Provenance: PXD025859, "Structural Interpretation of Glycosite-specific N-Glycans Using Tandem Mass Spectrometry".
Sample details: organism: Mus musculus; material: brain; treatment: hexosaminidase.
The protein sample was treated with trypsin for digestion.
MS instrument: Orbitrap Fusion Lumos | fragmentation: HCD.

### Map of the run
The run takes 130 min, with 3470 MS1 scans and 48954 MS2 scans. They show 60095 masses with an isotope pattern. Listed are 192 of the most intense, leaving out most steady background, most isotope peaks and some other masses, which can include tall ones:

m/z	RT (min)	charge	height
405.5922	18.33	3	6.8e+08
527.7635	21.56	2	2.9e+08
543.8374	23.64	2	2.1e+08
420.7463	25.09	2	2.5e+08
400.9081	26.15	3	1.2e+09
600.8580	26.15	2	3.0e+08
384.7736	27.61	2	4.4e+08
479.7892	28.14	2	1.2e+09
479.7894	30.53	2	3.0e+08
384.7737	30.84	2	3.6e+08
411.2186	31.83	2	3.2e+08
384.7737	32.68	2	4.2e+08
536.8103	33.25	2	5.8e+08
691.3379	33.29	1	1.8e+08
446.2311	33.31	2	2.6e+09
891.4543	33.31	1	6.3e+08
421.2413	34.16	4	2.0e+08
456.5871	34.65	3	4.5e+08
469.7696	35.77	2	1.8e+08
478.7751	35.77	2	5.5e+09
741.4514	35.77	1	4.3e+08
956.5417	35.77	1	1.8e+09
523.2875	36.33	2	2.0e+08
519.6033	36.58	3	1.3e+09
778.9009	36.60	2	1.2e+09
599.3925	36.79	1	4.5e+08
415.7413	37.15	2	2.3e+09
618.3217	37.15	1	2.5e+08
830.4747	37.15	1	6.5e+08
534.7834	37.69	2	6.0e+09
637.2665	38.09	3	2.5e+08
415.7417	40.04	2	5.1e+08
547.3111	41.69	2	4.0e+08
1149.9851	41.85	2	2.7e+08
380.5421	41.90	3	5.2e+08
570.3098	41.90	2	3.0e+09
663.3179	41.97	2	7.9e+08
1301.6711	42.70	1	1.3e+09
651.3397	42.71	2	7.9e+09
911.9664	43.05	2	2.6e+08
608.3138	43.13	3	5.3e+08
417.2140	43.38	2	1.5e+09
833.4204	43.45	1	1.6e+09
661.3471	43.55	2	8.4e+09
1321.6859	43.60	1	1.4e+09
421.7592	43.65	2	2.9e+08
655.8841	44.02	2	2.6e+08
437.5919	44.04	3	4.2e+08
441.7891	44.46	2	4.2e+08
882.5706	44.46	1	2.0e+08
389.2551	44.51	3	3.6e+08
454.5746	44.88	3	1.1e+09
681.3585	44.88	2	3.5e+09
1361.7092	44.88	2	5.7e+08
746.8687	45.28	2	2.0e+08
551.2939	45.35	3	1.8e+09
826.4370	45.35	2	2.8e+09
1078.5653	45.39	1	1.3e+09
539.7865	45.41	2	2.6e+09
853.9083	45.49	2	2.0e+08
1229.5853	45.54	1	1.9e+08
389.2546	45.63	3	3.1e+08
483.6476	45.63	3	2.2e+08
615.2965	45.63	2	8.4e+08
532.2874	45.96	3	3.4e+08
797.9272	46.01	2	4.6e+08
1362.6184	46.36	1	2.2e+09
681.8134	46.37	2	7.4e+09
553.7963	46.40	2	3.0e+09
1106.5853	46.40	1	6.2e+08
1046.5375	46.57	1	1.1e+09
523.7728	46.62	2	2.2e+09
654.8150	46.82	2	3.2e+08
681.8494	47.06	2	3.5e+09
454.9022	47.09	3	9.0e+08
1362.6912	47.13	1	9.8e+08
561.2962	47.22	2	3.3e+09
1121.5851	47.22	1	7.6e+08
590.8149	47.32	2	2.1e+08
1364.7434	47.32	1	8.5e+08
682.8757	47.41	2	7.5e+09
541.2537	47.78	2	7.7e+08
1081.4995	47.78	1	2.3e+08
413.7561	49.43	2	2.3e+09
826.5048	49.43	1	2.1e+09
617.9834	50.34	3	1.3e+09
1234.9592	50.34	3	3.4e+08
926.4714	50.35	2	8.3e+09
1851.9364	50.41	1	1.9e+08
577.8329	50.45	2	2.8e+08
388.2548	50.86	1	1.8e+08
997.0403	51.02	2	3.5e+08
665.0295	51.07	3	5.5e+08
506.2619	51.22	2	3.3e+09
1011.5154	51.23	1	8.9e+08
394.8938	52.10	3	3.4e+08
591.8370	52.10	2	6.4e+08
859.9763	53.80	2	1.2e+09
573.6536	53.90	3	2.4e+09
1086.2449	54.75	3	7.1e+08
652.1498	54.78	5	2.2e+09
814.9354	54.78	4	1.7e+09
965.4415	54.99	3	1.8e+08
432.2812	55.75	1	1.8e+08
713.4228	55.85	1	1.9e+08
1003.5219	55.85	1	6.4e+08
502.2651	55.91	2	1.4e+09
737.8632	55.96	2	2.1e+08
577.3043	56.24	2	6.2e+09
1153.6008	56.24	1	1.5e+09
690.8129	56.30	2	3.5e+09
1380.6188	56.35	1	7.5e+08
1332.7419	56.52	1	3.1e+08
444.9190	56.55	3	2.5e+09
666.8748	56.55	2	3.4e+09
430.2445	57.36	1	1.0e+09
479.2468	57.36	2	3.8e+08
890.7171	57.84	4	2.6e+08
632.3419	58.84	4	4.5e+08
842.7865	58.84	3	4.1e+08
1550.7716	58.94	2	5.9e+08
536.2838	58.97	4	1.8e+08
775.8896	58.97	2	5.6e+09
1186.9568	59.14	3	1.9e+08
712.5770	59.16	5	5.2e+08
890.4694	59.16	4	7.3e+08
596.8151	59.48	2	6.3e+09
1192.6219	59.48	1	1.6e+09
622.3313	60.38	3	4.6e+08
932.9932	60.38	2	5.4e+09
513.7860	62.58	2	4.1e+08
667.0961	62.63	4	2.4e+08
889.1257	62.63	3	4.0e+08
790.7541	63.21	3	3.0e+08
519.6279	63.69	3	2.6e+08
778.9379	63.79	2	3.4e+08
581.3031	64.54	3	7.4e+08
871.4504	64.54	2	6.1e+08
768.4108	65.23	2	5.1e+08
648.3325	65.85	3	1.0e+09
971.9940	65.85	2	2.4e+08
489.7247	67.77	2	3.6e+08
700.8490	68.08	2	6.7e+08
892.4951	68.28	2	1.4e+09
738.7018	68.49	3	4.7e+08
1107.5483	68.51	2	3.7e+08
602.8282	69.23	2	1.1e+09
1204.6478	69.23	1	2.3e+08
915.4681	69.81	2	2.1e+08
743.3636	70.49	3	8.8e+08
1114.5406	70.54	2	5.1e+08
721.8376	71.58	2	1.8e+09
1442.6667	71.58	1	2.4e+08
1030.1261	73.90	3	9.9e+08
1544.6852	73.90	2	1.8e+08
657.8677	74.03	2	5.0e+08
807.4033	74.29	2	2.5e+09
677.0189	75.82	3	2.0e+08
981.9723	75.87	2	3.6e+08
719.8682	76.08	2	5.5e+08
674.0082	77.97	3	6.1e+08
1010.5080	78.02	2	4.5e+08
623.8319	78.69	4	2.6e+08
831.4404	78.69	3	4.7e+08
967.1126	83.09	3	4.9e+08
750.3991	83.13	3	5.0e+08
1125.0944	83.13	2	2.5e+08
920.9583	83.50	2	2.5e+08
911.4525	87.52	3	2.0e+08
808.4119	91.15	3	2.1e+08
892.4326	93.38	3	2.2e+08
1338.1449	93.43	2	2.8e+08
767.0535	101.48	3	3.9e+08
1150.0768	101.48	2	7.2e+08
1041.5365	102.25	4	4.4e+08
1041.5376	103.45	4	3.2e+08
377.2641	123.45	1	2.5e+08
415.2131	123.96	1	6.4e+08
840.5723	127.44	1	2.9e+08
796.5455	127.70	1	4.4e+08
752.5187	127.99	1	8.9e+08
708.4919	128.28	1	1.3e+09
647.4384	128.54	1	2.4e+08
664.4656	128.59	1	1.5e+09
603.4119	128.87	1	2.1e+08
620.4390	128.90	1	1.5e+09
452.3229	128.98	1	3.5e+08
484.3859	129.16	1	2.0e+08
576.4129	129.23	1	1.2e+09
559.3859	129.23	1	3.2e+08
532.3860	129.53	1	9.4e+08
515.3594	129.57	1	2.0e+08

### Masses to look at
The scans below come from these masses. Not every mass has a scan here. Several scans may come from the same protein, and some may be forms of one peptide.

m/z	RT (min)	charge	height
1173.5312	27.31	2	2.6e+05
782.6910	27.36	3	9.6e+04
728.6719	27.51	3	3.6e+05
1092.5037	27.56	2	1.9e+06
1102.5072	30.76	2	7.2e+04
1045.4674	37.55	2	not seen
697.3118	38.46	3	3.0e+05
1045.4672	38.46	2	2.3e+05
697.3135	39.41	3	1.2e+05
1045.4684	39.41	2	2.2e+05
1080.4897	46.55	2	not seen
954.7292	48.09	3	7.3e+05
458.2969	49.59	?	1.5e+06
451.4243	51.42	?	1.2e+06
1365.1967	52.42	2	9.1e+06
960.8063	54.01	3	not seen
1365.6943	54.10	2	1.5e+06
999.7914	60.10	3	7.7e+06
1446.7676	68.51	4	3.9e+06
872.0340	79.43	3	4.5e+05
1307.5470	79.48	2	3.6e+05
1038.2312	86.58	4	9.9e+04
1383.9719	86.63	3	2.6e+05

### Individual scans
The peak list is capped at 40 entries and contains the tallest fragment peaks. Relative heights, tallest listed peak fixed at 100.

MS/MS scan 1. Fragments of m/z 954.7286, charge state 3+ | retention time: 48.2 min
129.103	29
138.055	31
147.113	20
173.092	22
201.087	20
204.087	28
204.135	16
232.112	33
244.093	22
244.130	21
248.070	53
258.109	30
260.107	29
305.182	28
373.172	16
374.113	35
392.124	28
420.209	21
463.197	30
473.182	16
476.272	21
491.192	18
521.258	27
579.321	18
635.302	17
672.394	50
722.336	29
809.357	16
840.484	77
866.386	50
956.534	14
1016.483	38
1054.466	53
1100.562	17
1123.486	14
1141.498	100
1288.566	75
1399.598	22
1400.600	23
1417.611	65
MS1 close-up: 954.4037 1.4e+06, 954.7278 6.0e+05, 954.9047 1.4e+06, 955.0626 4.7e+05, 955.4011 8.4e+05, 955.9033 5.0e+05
Explained peaks: 147.113 [y1 +K]; 476.272 [y4 +TEV]; 1100.562 [y11]; 201.087 [b2 +AE]; 258.109 [b3 +G]; 129.103 [y1-H2O]; 173.092 [a2]
Candidates, best first:
* AEGAGTEEEGT(ph)PKES(ph)EPQAAADATEVK - weak, 40%
* AEGAGT(ph)EEEGTPKES(ph)EPQAAADATEVK - very weak, 10%
* AEGAGT(ph)EEEGT(ph)PKESEPQAAADATEVK - very weak, 10%
These differ only in where the modification sits.

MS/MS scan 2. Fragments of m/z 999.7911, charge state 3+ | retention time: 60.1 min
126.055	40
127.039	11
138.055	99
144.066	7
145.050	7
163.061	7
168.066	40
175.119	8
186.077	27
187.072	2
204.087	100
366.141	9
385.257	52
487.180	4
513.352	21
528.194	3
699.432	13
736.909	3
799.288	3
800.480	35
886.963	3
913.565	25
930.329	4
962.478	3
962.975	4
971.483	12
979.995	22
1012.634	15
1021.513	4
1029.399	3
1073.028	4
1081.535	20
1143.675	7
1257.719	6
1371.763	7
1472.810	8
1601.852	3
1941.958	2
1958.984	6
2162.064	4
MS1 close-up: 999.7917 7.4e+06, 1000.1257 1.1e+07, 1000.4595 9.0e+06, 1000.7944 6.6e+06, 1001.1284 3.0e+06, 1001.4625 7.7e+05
Explained peaks: 175.119 [y1 +R]; 385.257 [y3 +PL]; 513.352 [y4 +K]; 699.432 [y5 +W]; 800.480 [y6 +T]; 913.565 [y7 +I]; 1012.634 [y8 +V]; 1143.675 [y9 +M]; 1257.719 [y10 +N]; 1371.763 [y11 +N]; 1472.810 [y12 +T]; 736.909 [y12++]; 1601.852 [y13 +E]; 886.963 [y15++ +GN]; 187.072 [b2 +GE]; 487.180 [b5 +GNE]; 799.288 [b8-NH3]; 930.329 [b9-NH3]; 1029.399 [b10-NH3]; 138.055 [ox HexNAc fragment]; 144.066 [ox HexNAc fragment]; 168.066 [ox HexNAc-2H2O]; 186.077 [ox HexNAc-H2O]; 204.087 [ox HexNAc]; 366.141 [ox HexHexNAc]; 528.194 [ox Hex2HexNAc]; 979.995 [Y0++]; 1081.535 [Y1++]; 1958.984 [Y0]; 2162.064 [Y1]
Candidates, best first:
* GEGNETNNMVITWKPLR plus an N-glycan near 1038 Da; its composition is open - strong, 90%

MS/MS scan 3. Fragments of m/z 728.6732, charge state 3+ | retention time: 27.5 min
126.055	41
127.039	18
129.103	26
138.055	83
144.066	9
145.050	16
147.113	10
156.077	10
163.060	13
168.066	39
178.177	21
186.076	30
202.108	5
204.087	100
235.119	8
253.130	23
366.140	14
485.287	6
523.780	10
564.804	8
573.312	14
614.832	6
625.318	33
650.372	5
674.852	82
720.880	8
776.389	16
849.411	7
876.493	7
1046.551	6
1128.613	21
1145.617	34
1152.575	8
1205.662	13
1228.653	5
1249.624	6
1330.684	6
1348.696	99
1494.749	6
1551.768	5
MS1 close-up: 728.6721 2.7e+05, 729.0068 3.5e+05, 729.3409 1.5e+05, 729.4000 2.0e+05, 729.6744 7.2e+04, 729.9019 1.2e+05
Explained peaks: 147.113 [y1 +K]; 650.372 [y6]; 1046.551 [y10]; 523.780 [y10++]; 129.103 [y1-H2O]; 138.055 [ox HexNAc fragment]; 144.066 [ox HexNAc fragment]; 168.066 [ox HexNAc-2H2O]; 186.076 [ox HexNAc-H2O]; 204.087 [ox HexNAc]; 366.140 [ox HexHexNAc]; 573.312 [Y0++]; 674.852 [Y1++]; 776.389 [Y2++]; 849.411 [Y2+Fuc++]; 1145.617 [Y0]; 1348.696 [Y1]; 1494.749 [Y1+Fuc]; 1551.768 [Y2]
Candidates, best first:
* VPGN(HexNAc2Hex3Fuc1)QTSTTLK - strong, 90%

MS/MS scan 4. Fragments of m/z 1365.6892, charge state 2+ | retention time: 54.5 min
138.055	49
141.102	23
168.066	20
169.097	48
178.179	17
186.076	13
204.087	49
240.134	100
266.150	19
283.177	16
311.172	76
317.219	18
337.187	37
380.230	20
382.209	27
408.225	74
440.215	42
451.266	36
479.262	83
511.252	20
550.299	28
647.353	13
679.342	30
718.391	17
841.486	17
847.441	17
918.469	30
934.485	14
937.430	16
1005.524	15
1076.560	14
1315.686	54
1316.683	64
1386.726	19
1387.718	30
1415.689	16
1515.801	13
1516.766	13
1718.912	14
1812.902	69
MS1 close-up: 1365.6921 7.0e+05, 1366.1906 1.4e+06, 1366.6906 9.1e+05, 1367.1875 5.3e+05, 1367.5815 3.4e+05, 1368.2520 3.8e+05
Explained peaks: 317.219 [y3 +AVK]; 934.485 [y9]; 1005.524 [y10 +A]; 1076.560 [y11 +A]; 1315.686 [y14 +PAA]; 1386.726 [y15 +A]; 1812.902 [y19]; 169.097 [b2 +AP]; 240.134 [b3 +A]; 337.187 [b4 +P]; 408.225 [b5 +A]; 479.262 [b6 +A]; 647.353 [b8 +PA]; 718.391 [b9 +A]; 918.469 [b11 +AE]; 1415.689 [b16]; 141.102 [a2]; 380.230 [a5]; 451.266 [a6]; 266.150 [internal-PAP]; 311.172 [internal-APAA]; 382.209 [internal-PAAAA]; 440.215 [internal-PAAAE]; 1316.683 [y14 M+1]; 1387.718 [y15 M+1]
Candidates, best first:
* APAPAAPAAAEPQ(deam)AEAPAAAASSEQSVAVK - strong, 85%

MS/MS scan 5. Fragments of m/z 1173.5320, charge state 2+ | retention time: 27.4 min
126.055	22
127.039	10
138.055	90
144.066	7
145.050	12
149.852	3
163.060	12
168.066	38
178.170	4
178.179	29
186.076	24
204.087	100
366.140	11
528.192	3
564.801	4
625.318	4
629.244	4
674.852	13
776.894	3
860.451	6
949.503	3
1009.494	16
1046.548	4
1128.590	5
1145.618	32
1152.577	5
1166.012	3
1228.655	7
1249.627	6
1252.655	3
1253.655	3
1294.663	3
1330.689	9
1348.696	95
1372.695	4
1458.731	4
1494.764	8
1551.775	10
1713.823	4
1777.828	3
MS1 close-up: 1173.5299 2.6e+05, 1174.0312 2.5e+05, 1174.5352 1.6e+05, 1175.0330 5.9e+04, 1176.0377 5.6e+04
Explained peaks: 949.503 [y9]; 1046.548 [y10 +P]; 138.055 [ox HexNAc fragment]; 144.066 [ox HexNAc fragment]; 168.066 [ox HexNAc-2H2O]; 186.076 [ox HexNAc-H2O]; 204.087 [ox HexNAc]; 366.140 [ox HexHexNAc]; 528.192 [ox Hex2HexNAc]; 674.852 [Y1++]; 1145.618 [Y0]; 1348.696 [Y1]; 1494.764 [Y1+Fuc]; 1551.775 [Y2]; 1713.823 [Y3]
Candidates, best first:
* VPGN(HexNAc2Hex4Fuc1)QTSTTLK - strong, 90%

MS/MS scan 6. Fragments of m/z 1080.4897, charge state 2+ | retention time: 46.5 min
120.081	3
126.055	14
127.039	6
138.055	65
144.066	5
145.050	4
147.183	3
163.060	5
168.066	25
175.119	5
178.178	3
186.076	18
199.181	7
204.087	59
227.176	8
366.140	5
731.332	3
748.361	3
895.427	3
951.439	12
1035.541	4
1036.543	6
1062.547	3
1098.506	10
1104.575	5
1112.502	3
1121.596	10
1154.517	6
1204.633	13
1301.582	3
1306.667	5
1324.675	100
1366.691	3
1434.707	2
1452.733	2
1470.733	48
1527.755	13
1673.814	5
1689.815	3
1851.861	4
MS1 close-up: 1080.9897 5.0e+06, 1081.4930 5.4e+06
Explained peaks: 175.119 [y1 +R]; 748.361 [y7]; 895.427 [y8 +F]; 227.176 [b2 +LL]; 731.332 [y7-NH3]; 199.181 [a2]; 138.055 [ox HexNAc fragment]; 144.066 [ox HexNAc fragment]; 168.066 [ox HexNAc-2H2O]; 186.076 [ox HexNAc-H2O]; 204.087 [ox HexNAc]; 366.140 [ox HexHexNAc]; 1121.596 [Y0]; 1324.675 [Y1]; 1470.733 [Y1+Fuc]; 1527.755 [Y2]; 1673.814 [Y2+Fuc]; 1689.815 [Y3]; 1851.861 [Y4]; 120.081 [imm F]
Candidates, best first:
* LLFPTN(HexNAc2Hex3Fuc1)SSSR - strong, 90%

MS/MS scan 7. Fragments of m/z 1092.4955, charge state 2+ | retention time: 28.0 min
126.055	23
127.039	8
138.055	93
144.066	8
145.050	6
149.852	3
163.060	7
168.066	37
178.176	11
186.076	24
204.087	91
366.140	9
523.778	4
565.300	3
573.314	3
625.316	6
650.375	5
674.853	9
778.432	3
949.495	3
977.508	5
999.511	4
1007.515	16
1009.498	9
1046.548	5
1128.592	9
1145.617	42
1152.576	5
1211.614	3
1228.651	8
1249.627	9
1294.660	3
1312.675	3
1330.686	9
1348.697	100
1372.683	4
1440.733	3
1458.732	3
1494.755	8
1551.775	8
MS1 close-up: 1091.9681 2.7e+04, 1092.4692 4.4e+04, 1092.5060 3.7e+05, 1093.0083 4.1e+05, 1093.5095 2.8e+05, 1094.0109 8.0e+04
Explained peaks: 650.375 [y6]; 778.432 [y7 +Q]; 949.495 [y9 +GN]; 1046.548 [y10 +P]; 523.778 [y10++]; 999.511 [b10]; 138.055 [ox HexNAc fragment]; 144.066 [ox HexNAc fragment]; 168.066 [ox HexNAc-2H2O]; 186.076 [ox HexNAc-H2O]; 204.087 [ox HexNAc]; 366.140 [ox HexHexNAc]; 573.314 [Y0++]; 674.853 [Y1++]; 1145.617 [Y0]; 1348.697 [Y1]; 1494.755 [Y1+Fuc]; 1551.775 [Y2]
Candidates, best first:
* VPGN(HexNAc2Hex3Fuc1)QTSTTLK - strong, 90%

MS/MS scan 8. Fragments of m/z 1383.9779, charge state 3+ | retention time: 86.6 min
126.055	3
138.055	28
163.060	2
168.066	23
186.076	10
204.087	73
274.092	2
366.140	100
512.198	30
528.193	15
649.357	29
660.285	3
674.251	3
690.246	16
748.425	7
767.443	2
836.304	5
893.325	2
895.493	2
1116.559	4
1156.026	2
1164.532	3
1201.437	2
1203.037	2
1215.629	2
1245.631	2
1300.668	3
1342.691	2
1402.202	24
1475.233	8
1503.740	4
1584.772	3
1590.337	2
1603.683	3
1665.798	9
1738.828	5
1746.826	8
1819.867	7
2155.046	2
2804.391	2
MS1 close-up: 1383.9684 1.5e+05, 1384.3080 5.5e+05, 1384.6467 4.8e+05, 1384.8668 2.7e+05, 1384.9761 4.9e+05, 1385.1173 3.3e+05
Explained peaks: 649.357 [y5]; 748.425 [y6 +V]; 895.493 [y7 +F]; 660.285 [b6]; 1116.559 [b10]; 1215.629 [b11 +V]; 138.055 [ox HexNAc fragment]; 168.066 [ox HexNAc-2H2O]; 186.076 [ox HexNAc-H2O]; 204.087 [ox HexNAc]; 366.140 [ox HexHexNAc]; 512.198 [ox HexHexNAcFuc]; 528.193 [ox Hex2HexNAc]; 1300.668 [Y0++]; 1402.202 [Y1++]; 1475.233 [Y1+Fuc++]; 1503.740 [Y2++]; 1584.772 [Y3++]; 1665.798 [Y4++]; 1746.826 [Y5++]
Candidates, best first:
* EQTVSDPFLVVSNTSTFVPYEIK, glycosylated (about 1550 Da of glycan, composition uncertain) - strong, 90%

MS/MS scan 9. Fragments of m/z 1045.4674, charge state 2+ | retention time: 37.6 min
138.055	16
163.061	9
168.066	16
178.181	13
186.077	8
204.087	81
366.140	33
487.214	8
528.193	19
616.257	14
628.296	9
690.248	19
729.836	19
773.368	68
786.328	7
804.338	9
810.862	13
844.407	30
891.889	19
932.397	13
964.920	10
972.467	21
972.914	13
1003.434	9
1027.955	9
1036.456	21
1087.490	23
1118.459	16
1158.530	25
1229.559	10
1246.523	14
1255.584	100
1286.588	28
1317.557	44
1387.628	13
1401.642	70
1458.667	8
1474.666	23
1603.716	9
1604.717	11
Explained peaks: 773.368 [y7]; 844.407 [y8 +A]; 972.467 [y10 +GA]; 1087.490 [y11 +D]; 1158.530 [y12 +A]; 1229.559 [y13 +A]; 1286.588 [y14 +G]; 1387.628 [y15 +T]; 1474.666 [y16 +S]; 1603.716 [y17 +E]; 487.214 [b6]; 616.257 [b7 +E]; 804.338 [b9 +ST]; 932.397 [b11 +GA]; 1003.434 [b12 +A]; 1118.459 [b13 +D]; 1246.523 [b15 +GA]; 1317.557 [b16 +A]; 972.914 [y21-NH3++]; 786.328 [b9-H2O]; 1036.456 [p-H2O++]; 1604.717 [y17 M+1]
Candidates, best first:
* AGEASAESTGAADGAAPEEGE(me)AK - very weak, 15%
* AGEASAESTGAADGAAPE(me)EGEAK - very weak, 15%
* AGEASAESTGAADGAAPEE(me)GEAK - very weak, 15%
These differ only in where the modification sits.

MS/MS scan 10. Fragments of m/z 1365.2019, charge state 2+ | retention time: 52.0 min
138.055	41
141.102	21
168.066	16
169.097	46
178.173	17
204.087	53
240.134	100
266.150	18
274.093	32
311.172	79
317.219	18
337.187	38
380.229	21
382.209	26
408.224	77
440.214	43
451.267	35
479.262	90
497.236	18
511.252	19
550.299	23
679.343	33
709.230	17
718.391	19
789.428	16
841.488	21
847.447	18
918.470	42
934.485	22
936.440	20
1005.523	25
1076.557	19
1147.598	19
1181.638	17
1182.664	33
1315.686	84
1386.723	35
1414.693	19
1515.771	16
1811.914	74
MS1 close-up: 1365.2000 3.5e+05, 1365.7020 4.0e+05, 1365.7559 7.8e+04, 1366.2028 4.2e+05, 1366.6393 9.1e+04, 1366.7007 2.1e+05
Relative to scan 4, this peptide measures about 0.97 Da lighter. The peaks in common include scan 4's b9, b11, y3, y9, y10, y11, y14 and y15. Shifted by that mass: that scan's b16 to 1414.693, y19 to 1811.914.
Explained peaks: 317.219 [y3 +AVK]; 847.447 [y8]; 934.485 [y9 +S]; 1005.523 [y10 +A]; 1076.557 [y11 +A]; 1147.598 [y12 +A]; 1315.686 [y14 +PA]; 1386.723 [y15 +A]; 1515.771 [y16 +E]; 1811.914 [y19 +PQA]; 169.097 [b2 +AP]; 240.134 [b3 +A]; 337.187 [b4 +P]; 408.224 [b5 +A]; 479.262 [b6 +A]; 718.391 [b9 +PAA]; 789.428 [b10 +A]; 918.470 [b11 +E]; 1414.693 [b16]; 141.102 [a2]; 380.229 [a5]; 451.267 [a6]; 266.150 [internal-PAP]; 311.172 [internal-APAA]; 382.209 [internal-PAAAA]; 440.214 [internal-PAAAE]; 497.236 [internal-PQAEA]
Candidates, best first:
* APAPAAPAAAEPQAEAPAAAASSEQSVAVK - very strong, 99%

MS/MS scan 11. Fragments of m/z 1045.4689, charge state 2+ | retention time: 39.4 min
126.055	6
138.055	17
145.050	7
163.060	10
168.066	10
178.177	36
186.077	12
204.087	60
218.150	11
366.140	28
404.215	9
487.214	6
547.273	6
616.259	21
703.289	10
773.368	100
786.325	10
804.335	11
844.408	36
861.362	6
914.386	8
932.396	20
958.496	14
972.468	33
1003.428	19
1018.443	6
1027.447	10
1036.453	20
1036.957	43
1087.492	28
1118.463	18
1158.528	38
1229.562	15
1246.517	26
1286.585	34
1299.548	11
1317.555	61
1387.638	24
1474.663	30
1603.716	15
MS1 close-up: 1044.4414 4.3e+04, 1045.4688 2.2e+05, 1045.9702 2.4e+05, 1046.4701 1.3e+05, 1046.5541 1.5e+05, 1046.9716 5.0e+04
Explained peaks: 218.150 [y2 +AK]; 404.215 [y4 +GE]; 547.273 [y5 +E(me)]; 773.368 [y7 +PE]; 844.408 [y8 +A]; 972.468 [y10 +GA]; 1087.492 [y11 +D]; 1158.528 [y12 +A]; 1229.562 [y13 +A]; 1286.585 [y14 +G]; 1387.638 [y15 +T]; 1474.663 [y16 +S]; 1603.716 [y17 +E]; 487.214 [b6]; 616.259 [b7 +E]; 703.289 [b8 +S]; 804.335 [b9 +T]; 861.362 [b10 +G]; 932.396 [b11 +A]; 1003.428 [b12 +A]; 1118.463 [b13 +D]; 1246.517 [b15 +GA]; 1317.555 [b16 +A]; 786.325 [b9-H2O]; 914.386 [b11-H2O]; 1299.548 [b16-H2O]; 1036.453 [p-H2O++]; 1036.957 [p-NH3++]
Candidates, best first:
* AGEASAESTGAADGAAPEE(me)GEAK - moderate, 80%

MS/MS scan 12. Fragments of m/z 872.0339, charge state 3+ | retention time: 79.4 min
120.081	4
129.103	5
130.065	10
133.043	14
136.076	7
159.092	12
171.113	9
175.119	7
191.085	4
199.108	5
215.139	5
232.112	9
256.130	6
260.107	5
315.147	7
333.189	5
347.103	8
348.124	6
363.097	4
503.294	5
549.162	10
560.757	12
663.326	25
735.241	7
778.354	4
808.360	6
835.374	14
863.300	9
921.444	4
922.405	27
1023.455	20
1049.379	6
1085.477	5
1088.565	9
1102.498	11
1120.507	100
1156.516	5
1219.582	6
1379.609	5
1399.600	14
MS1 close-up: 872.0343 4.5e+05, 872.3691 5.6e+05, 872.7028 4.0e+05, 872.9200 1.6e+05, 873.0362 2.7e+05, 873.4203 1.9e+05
Explained peaks: 175.119 [y1 +R]; 333.189 [y3 +GT]; 503.294 [y5 +GL]; 663.326 [y6 +C(cam)]; 778.354 [y7 +D]; 835.374 [y8 +G]; 922.405 [y9 +S]; 1023.455 [y10 +T]; 1120.507 [y11 +P]; 560.757 [y11++]; 1219.582 [y12 +V]; 1379.609 [y13 +C(cam)]; 363.097 [b3 +SDC(cam)]; 549.162 [b5 +GE]; 735.241 [b6 +W]; 863.300 [b7 +Q]; 1049.379 [b8 +W]; 1102.498 [y11-H2O]; 171.113 [internal-GL]; 199.108 [internal-PT]; 232.112 [internal-VC(cam)-CO]; 260.107 [internal-VC(cam)]; 315.147 [internal-WQ]; 347.103 [internal-C(cam)GE]; 133.043 [imm C(cam)]; 159.092 [imm W]
Candidates, best first:
* SDC(cam)GEWQWSVC(cam)VPTSGDC(cam)GLGTR - very strong, 99%
Looks chimeric with: SMEMLVEHQAQDILT (2+, m/z 872.92): 348.124 [b3]; 1085.477 [b9]; 1156.516 [b10]; 1399.600 [b12]

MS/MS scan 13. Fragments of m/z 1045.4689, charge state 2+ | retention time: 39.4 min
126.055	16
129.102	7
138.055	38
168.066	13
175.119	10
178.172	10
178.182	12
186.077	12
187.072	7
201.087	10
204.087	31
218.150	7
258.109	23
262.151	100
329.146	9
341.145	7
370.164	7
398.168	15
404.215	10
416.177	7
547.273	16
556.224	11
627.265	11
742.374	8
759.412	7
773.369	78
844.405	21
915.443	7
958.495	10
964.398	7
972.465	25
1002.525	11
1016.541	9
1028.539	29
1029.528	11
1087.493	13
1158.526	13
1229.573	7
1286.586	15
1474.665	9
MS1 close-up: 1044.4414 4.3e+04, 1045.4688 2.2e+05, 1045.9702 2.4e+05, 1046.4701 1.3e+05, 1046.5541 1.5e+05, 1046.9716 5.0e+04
Explained peaks: 218.150 [y2 +AK]; 404.215 [y4 +GE]; 547.273 [y5 +E(me)]; 773.369 [y7 +PE]; 844.405 [y8 +A]; 915.443 [y9 +A]; 972.465 [y10 +G]; 1087.493 [y11 +D]; 1158.526 [y12 +A]; 1229.573 [y13 +A]; 1286.586 [y14 +G]; 1474.665 [y16 +ST]; 258.109 [b3 +AGE]; 329.146 [b4 +A]; 416.177 [b5 +S]; 129.102 [y1-H2O]; 398.168 [b5-H2O]; 187.072 [internal-GE]; 201.087 [internal-EA]; 370.164 [internal-PEE(me)]; 556.224 [internal-PEE(me)GE]; 627.265 [internal-PEE(me)GEA]
Candidates, best first:
* AGEASAESTGAADGAAPEE(me)GEAK - strong, 85%

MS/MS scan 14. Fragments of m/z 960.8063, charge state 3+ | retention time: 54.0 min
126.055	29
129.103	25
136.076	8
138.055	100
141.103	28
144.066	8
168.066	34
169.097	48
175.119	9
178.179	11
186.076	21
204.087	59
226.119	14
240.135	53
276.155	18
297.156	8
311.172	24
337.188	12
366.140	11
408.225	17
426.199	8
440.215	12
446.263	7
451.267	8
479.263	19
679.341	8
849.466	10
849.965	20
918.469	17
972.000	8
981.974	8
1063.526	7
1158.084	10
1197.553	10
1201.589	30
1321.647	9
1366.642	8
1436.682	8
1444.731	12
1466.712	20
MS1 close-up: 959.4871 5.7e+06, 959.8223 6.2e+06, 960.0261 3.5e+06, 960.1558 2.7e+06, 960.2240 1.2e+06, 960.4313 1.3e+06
Explained peaks: nothing assigned
Candidates, best first: unknown

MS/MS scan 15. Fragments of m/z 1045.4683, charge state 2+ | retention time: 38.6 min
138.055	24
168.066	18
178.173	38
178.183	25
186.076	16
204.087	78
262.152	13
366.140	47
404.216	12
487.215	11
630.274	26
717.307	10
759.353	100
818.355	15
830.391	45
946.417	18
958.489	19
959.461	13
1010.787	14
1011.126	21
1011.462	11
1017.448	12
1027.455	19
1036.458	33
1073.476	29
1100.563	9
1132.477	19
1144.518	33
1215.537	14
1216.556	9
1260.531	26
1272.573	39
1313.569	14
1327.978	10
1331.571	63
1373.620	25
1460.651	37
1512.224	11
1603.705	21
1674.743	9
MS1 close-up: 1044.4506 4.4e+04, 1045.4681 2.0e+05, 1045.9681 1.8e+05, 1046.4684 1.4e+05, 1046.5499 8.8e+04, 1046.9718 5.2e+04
Explained peaks: 404.216 [y4]; 759.353 [y7 +PEE]; 830.391 [y8 +A]; 1073.476 [y11 +DGA]; 1144.518 [y12 +A]; 1272.573 [y14 +GA]; 1373.620 [y15 +T]; 1460.651 [y16 +S]; 1603.705 [y17 +E(me)]; 1674.743 [y18 +A]; 487.215 [b6]; 630.274 [b7 +E(me)]; 717.307 [b8 +S]; 818.355 [b9 +T]; 946.417 [b11 +GA]; 1017.448 [b12 +A]; 1132.477 [b13 +D]; 1260.531 [b15 +GA]; 1331.571 [b16 +A]; 1313.569 [b16-H2O]; 1036.458 [p-H2O++]
Candidates, best first:
* AGEASAE(me)STGAADGAAPEEGEAK - strong, 90%

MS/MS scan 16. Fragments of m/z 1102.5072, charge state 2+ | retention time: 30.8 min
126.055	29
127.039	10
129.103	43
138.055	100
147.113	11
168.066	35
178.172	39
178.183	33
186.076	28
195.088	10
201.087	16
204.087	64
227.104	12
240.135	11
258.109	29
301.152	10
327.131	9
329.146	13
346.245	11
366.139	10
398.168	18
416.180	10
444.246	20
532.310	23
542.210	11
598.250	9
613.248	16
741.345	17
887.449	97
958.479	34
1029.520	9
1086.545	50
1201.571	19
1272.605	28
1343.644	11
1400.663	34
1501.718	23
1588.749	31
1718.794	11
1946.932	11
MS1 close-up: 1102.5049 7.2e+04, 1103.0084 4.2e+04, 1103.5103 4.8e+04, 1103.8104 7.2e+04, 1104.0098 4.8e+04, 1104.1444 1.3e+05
Against scan 13, this peptide measures about 114.08 Da heavier. Shared peaks include scan 13's b3, b4 and b5. Moved by the same mass: that scan's y7 to 887.449 (y8 here), y8 to 958.479 (y9 here), y9 to 1029.520 (y10 here), y10 to 1086.545 (y11 here), y11 to 1201.571 (y12 here).
Explained peaks: 147.113 [y1 +K]; 346.245 [y3 +AK]; 532.310 [y5 +GE]; 887.449 [y8 +PEE]; 958.479 [y9 +A]; 1029.520 [y10 +A]; 1086.545 [y11 +G]; 1201.571 [y12 +D]; 1272.605 [y13 +A]; 1343.644 [y14 +A]; 1400.663 [y15 +G]; 1501.718 [y16 +T]; 1588.749 [y17 +S]; 258.109 [b3 +AGE]; 329.146 [b4 +A]; 416.180 [b5 +S]; 129.103 [y1-H2O]; 398.168 [b5-H2O]; 598.250 [b7-H2O]; 301.152 [a4]; 201.087 [internal-EA]; 227.104 [internal-PE]; 240.135 [internal-AAP]; 542.210 [internal-PEEGE]; 613.248 [internal-PEEGEA]
Candidates, best first:
* AGEASAESTGAADGAAPEEGEAKK - very strong, 99%

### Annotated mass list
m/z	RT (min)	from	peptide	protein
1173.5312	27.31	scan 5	VPGN(HexNAc2Hex4Fuc1)QTSTTLK	L1cam
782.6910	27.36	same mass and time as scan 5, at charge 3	VPGN(HexNAc2Hex4Fuc1)QTSTTLK	L1cam
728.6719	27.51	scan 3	VPGN(HexNAc2Hex3Fuc1)QTSTTLK	L1cam
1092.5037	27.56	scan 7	VPGN(HexNAc2Hex3Fuc1)QTSTTLK	L1cam
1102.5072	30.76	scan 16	AGEASAESTGAADGAAPEEGEAKK	Basp1
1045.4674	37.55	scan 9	AGEASAESTGAADGAAPEEGE(me)AK (only a guess)	Basp1, if the peptide is right
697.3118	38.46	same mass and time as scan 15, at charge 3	AGEASAE(me)STGAADGAAPEEGEAK	Basp1
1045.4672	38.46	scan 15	AGEASAE(me)STGAADGAAPEEGEAK	Basp1
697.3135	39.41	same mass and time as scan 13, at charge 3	AGEASAESTGAADGAAPEE(me)GEAK	Basp1
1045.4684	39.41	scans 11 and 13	AGEASAESTGAADGAAPEE(me)GEAK	Basp1
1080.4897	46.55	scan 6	LLFPTN(HexNAc2Hex3Fuc1)SSSR	L1cam
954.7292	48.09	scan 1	AEGAGTEEEGT(ph)PKES(ph)EPQAAADATEVK (only a guess)	Basp1, if the peptide is right
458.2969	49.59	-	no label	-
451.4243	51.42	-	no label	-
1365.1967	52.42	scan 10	APAPAAPAAAEPQAEAPAAAASSEQSVAVK	Basp1
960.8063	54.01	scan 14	no label	-
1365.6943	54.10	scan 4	APAPAAPAAAEPQ(deam)AEAPAAAASSEQSVAVK	Basp1
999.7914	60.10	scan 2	GEGNETNNMVITWKPLR, glycosylated (about 1038 Da of glycan, composition uncertain)	L1cam
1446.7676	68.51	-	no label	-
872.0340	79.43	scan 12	SDC(cam)GEWQWSVC(cam)VPTSGDC(cam)GLGTR	Ptn
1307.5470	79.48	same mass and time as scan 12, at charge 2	SDC(cam)GEWQWSVC(cam)VPTSGDC(cam)GLGTR	Ptn
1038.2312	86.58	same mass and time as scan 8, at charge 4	EQTVSDPFLVVSNTSTFVPYEIK carrying about 1550 Da of N-glycan of unsettled composition	a variant or close relative of L1cam
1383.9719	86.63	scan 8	EQTVSDPFLVVSNTSTFVPYEIK, glycosylated (about 1550 Da of glycan, composition uncertain)	a variant or close relative of L1cam

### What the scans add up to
- Scans 2, 3, 5, 6, 7 and 8: 4 peptides of Neural cell adhesion molecule L1 (L1cam, P11627) or of its close relatives.
- Scans 4, 10, 13, 15 and 16: 3 peptides of Brain acid soluble protein 1 (Basp1, Q91XV3). These scans cover residues 124-147 and 196-225 of its 226 residues. Scans 1, 9 and 11 may belong here too.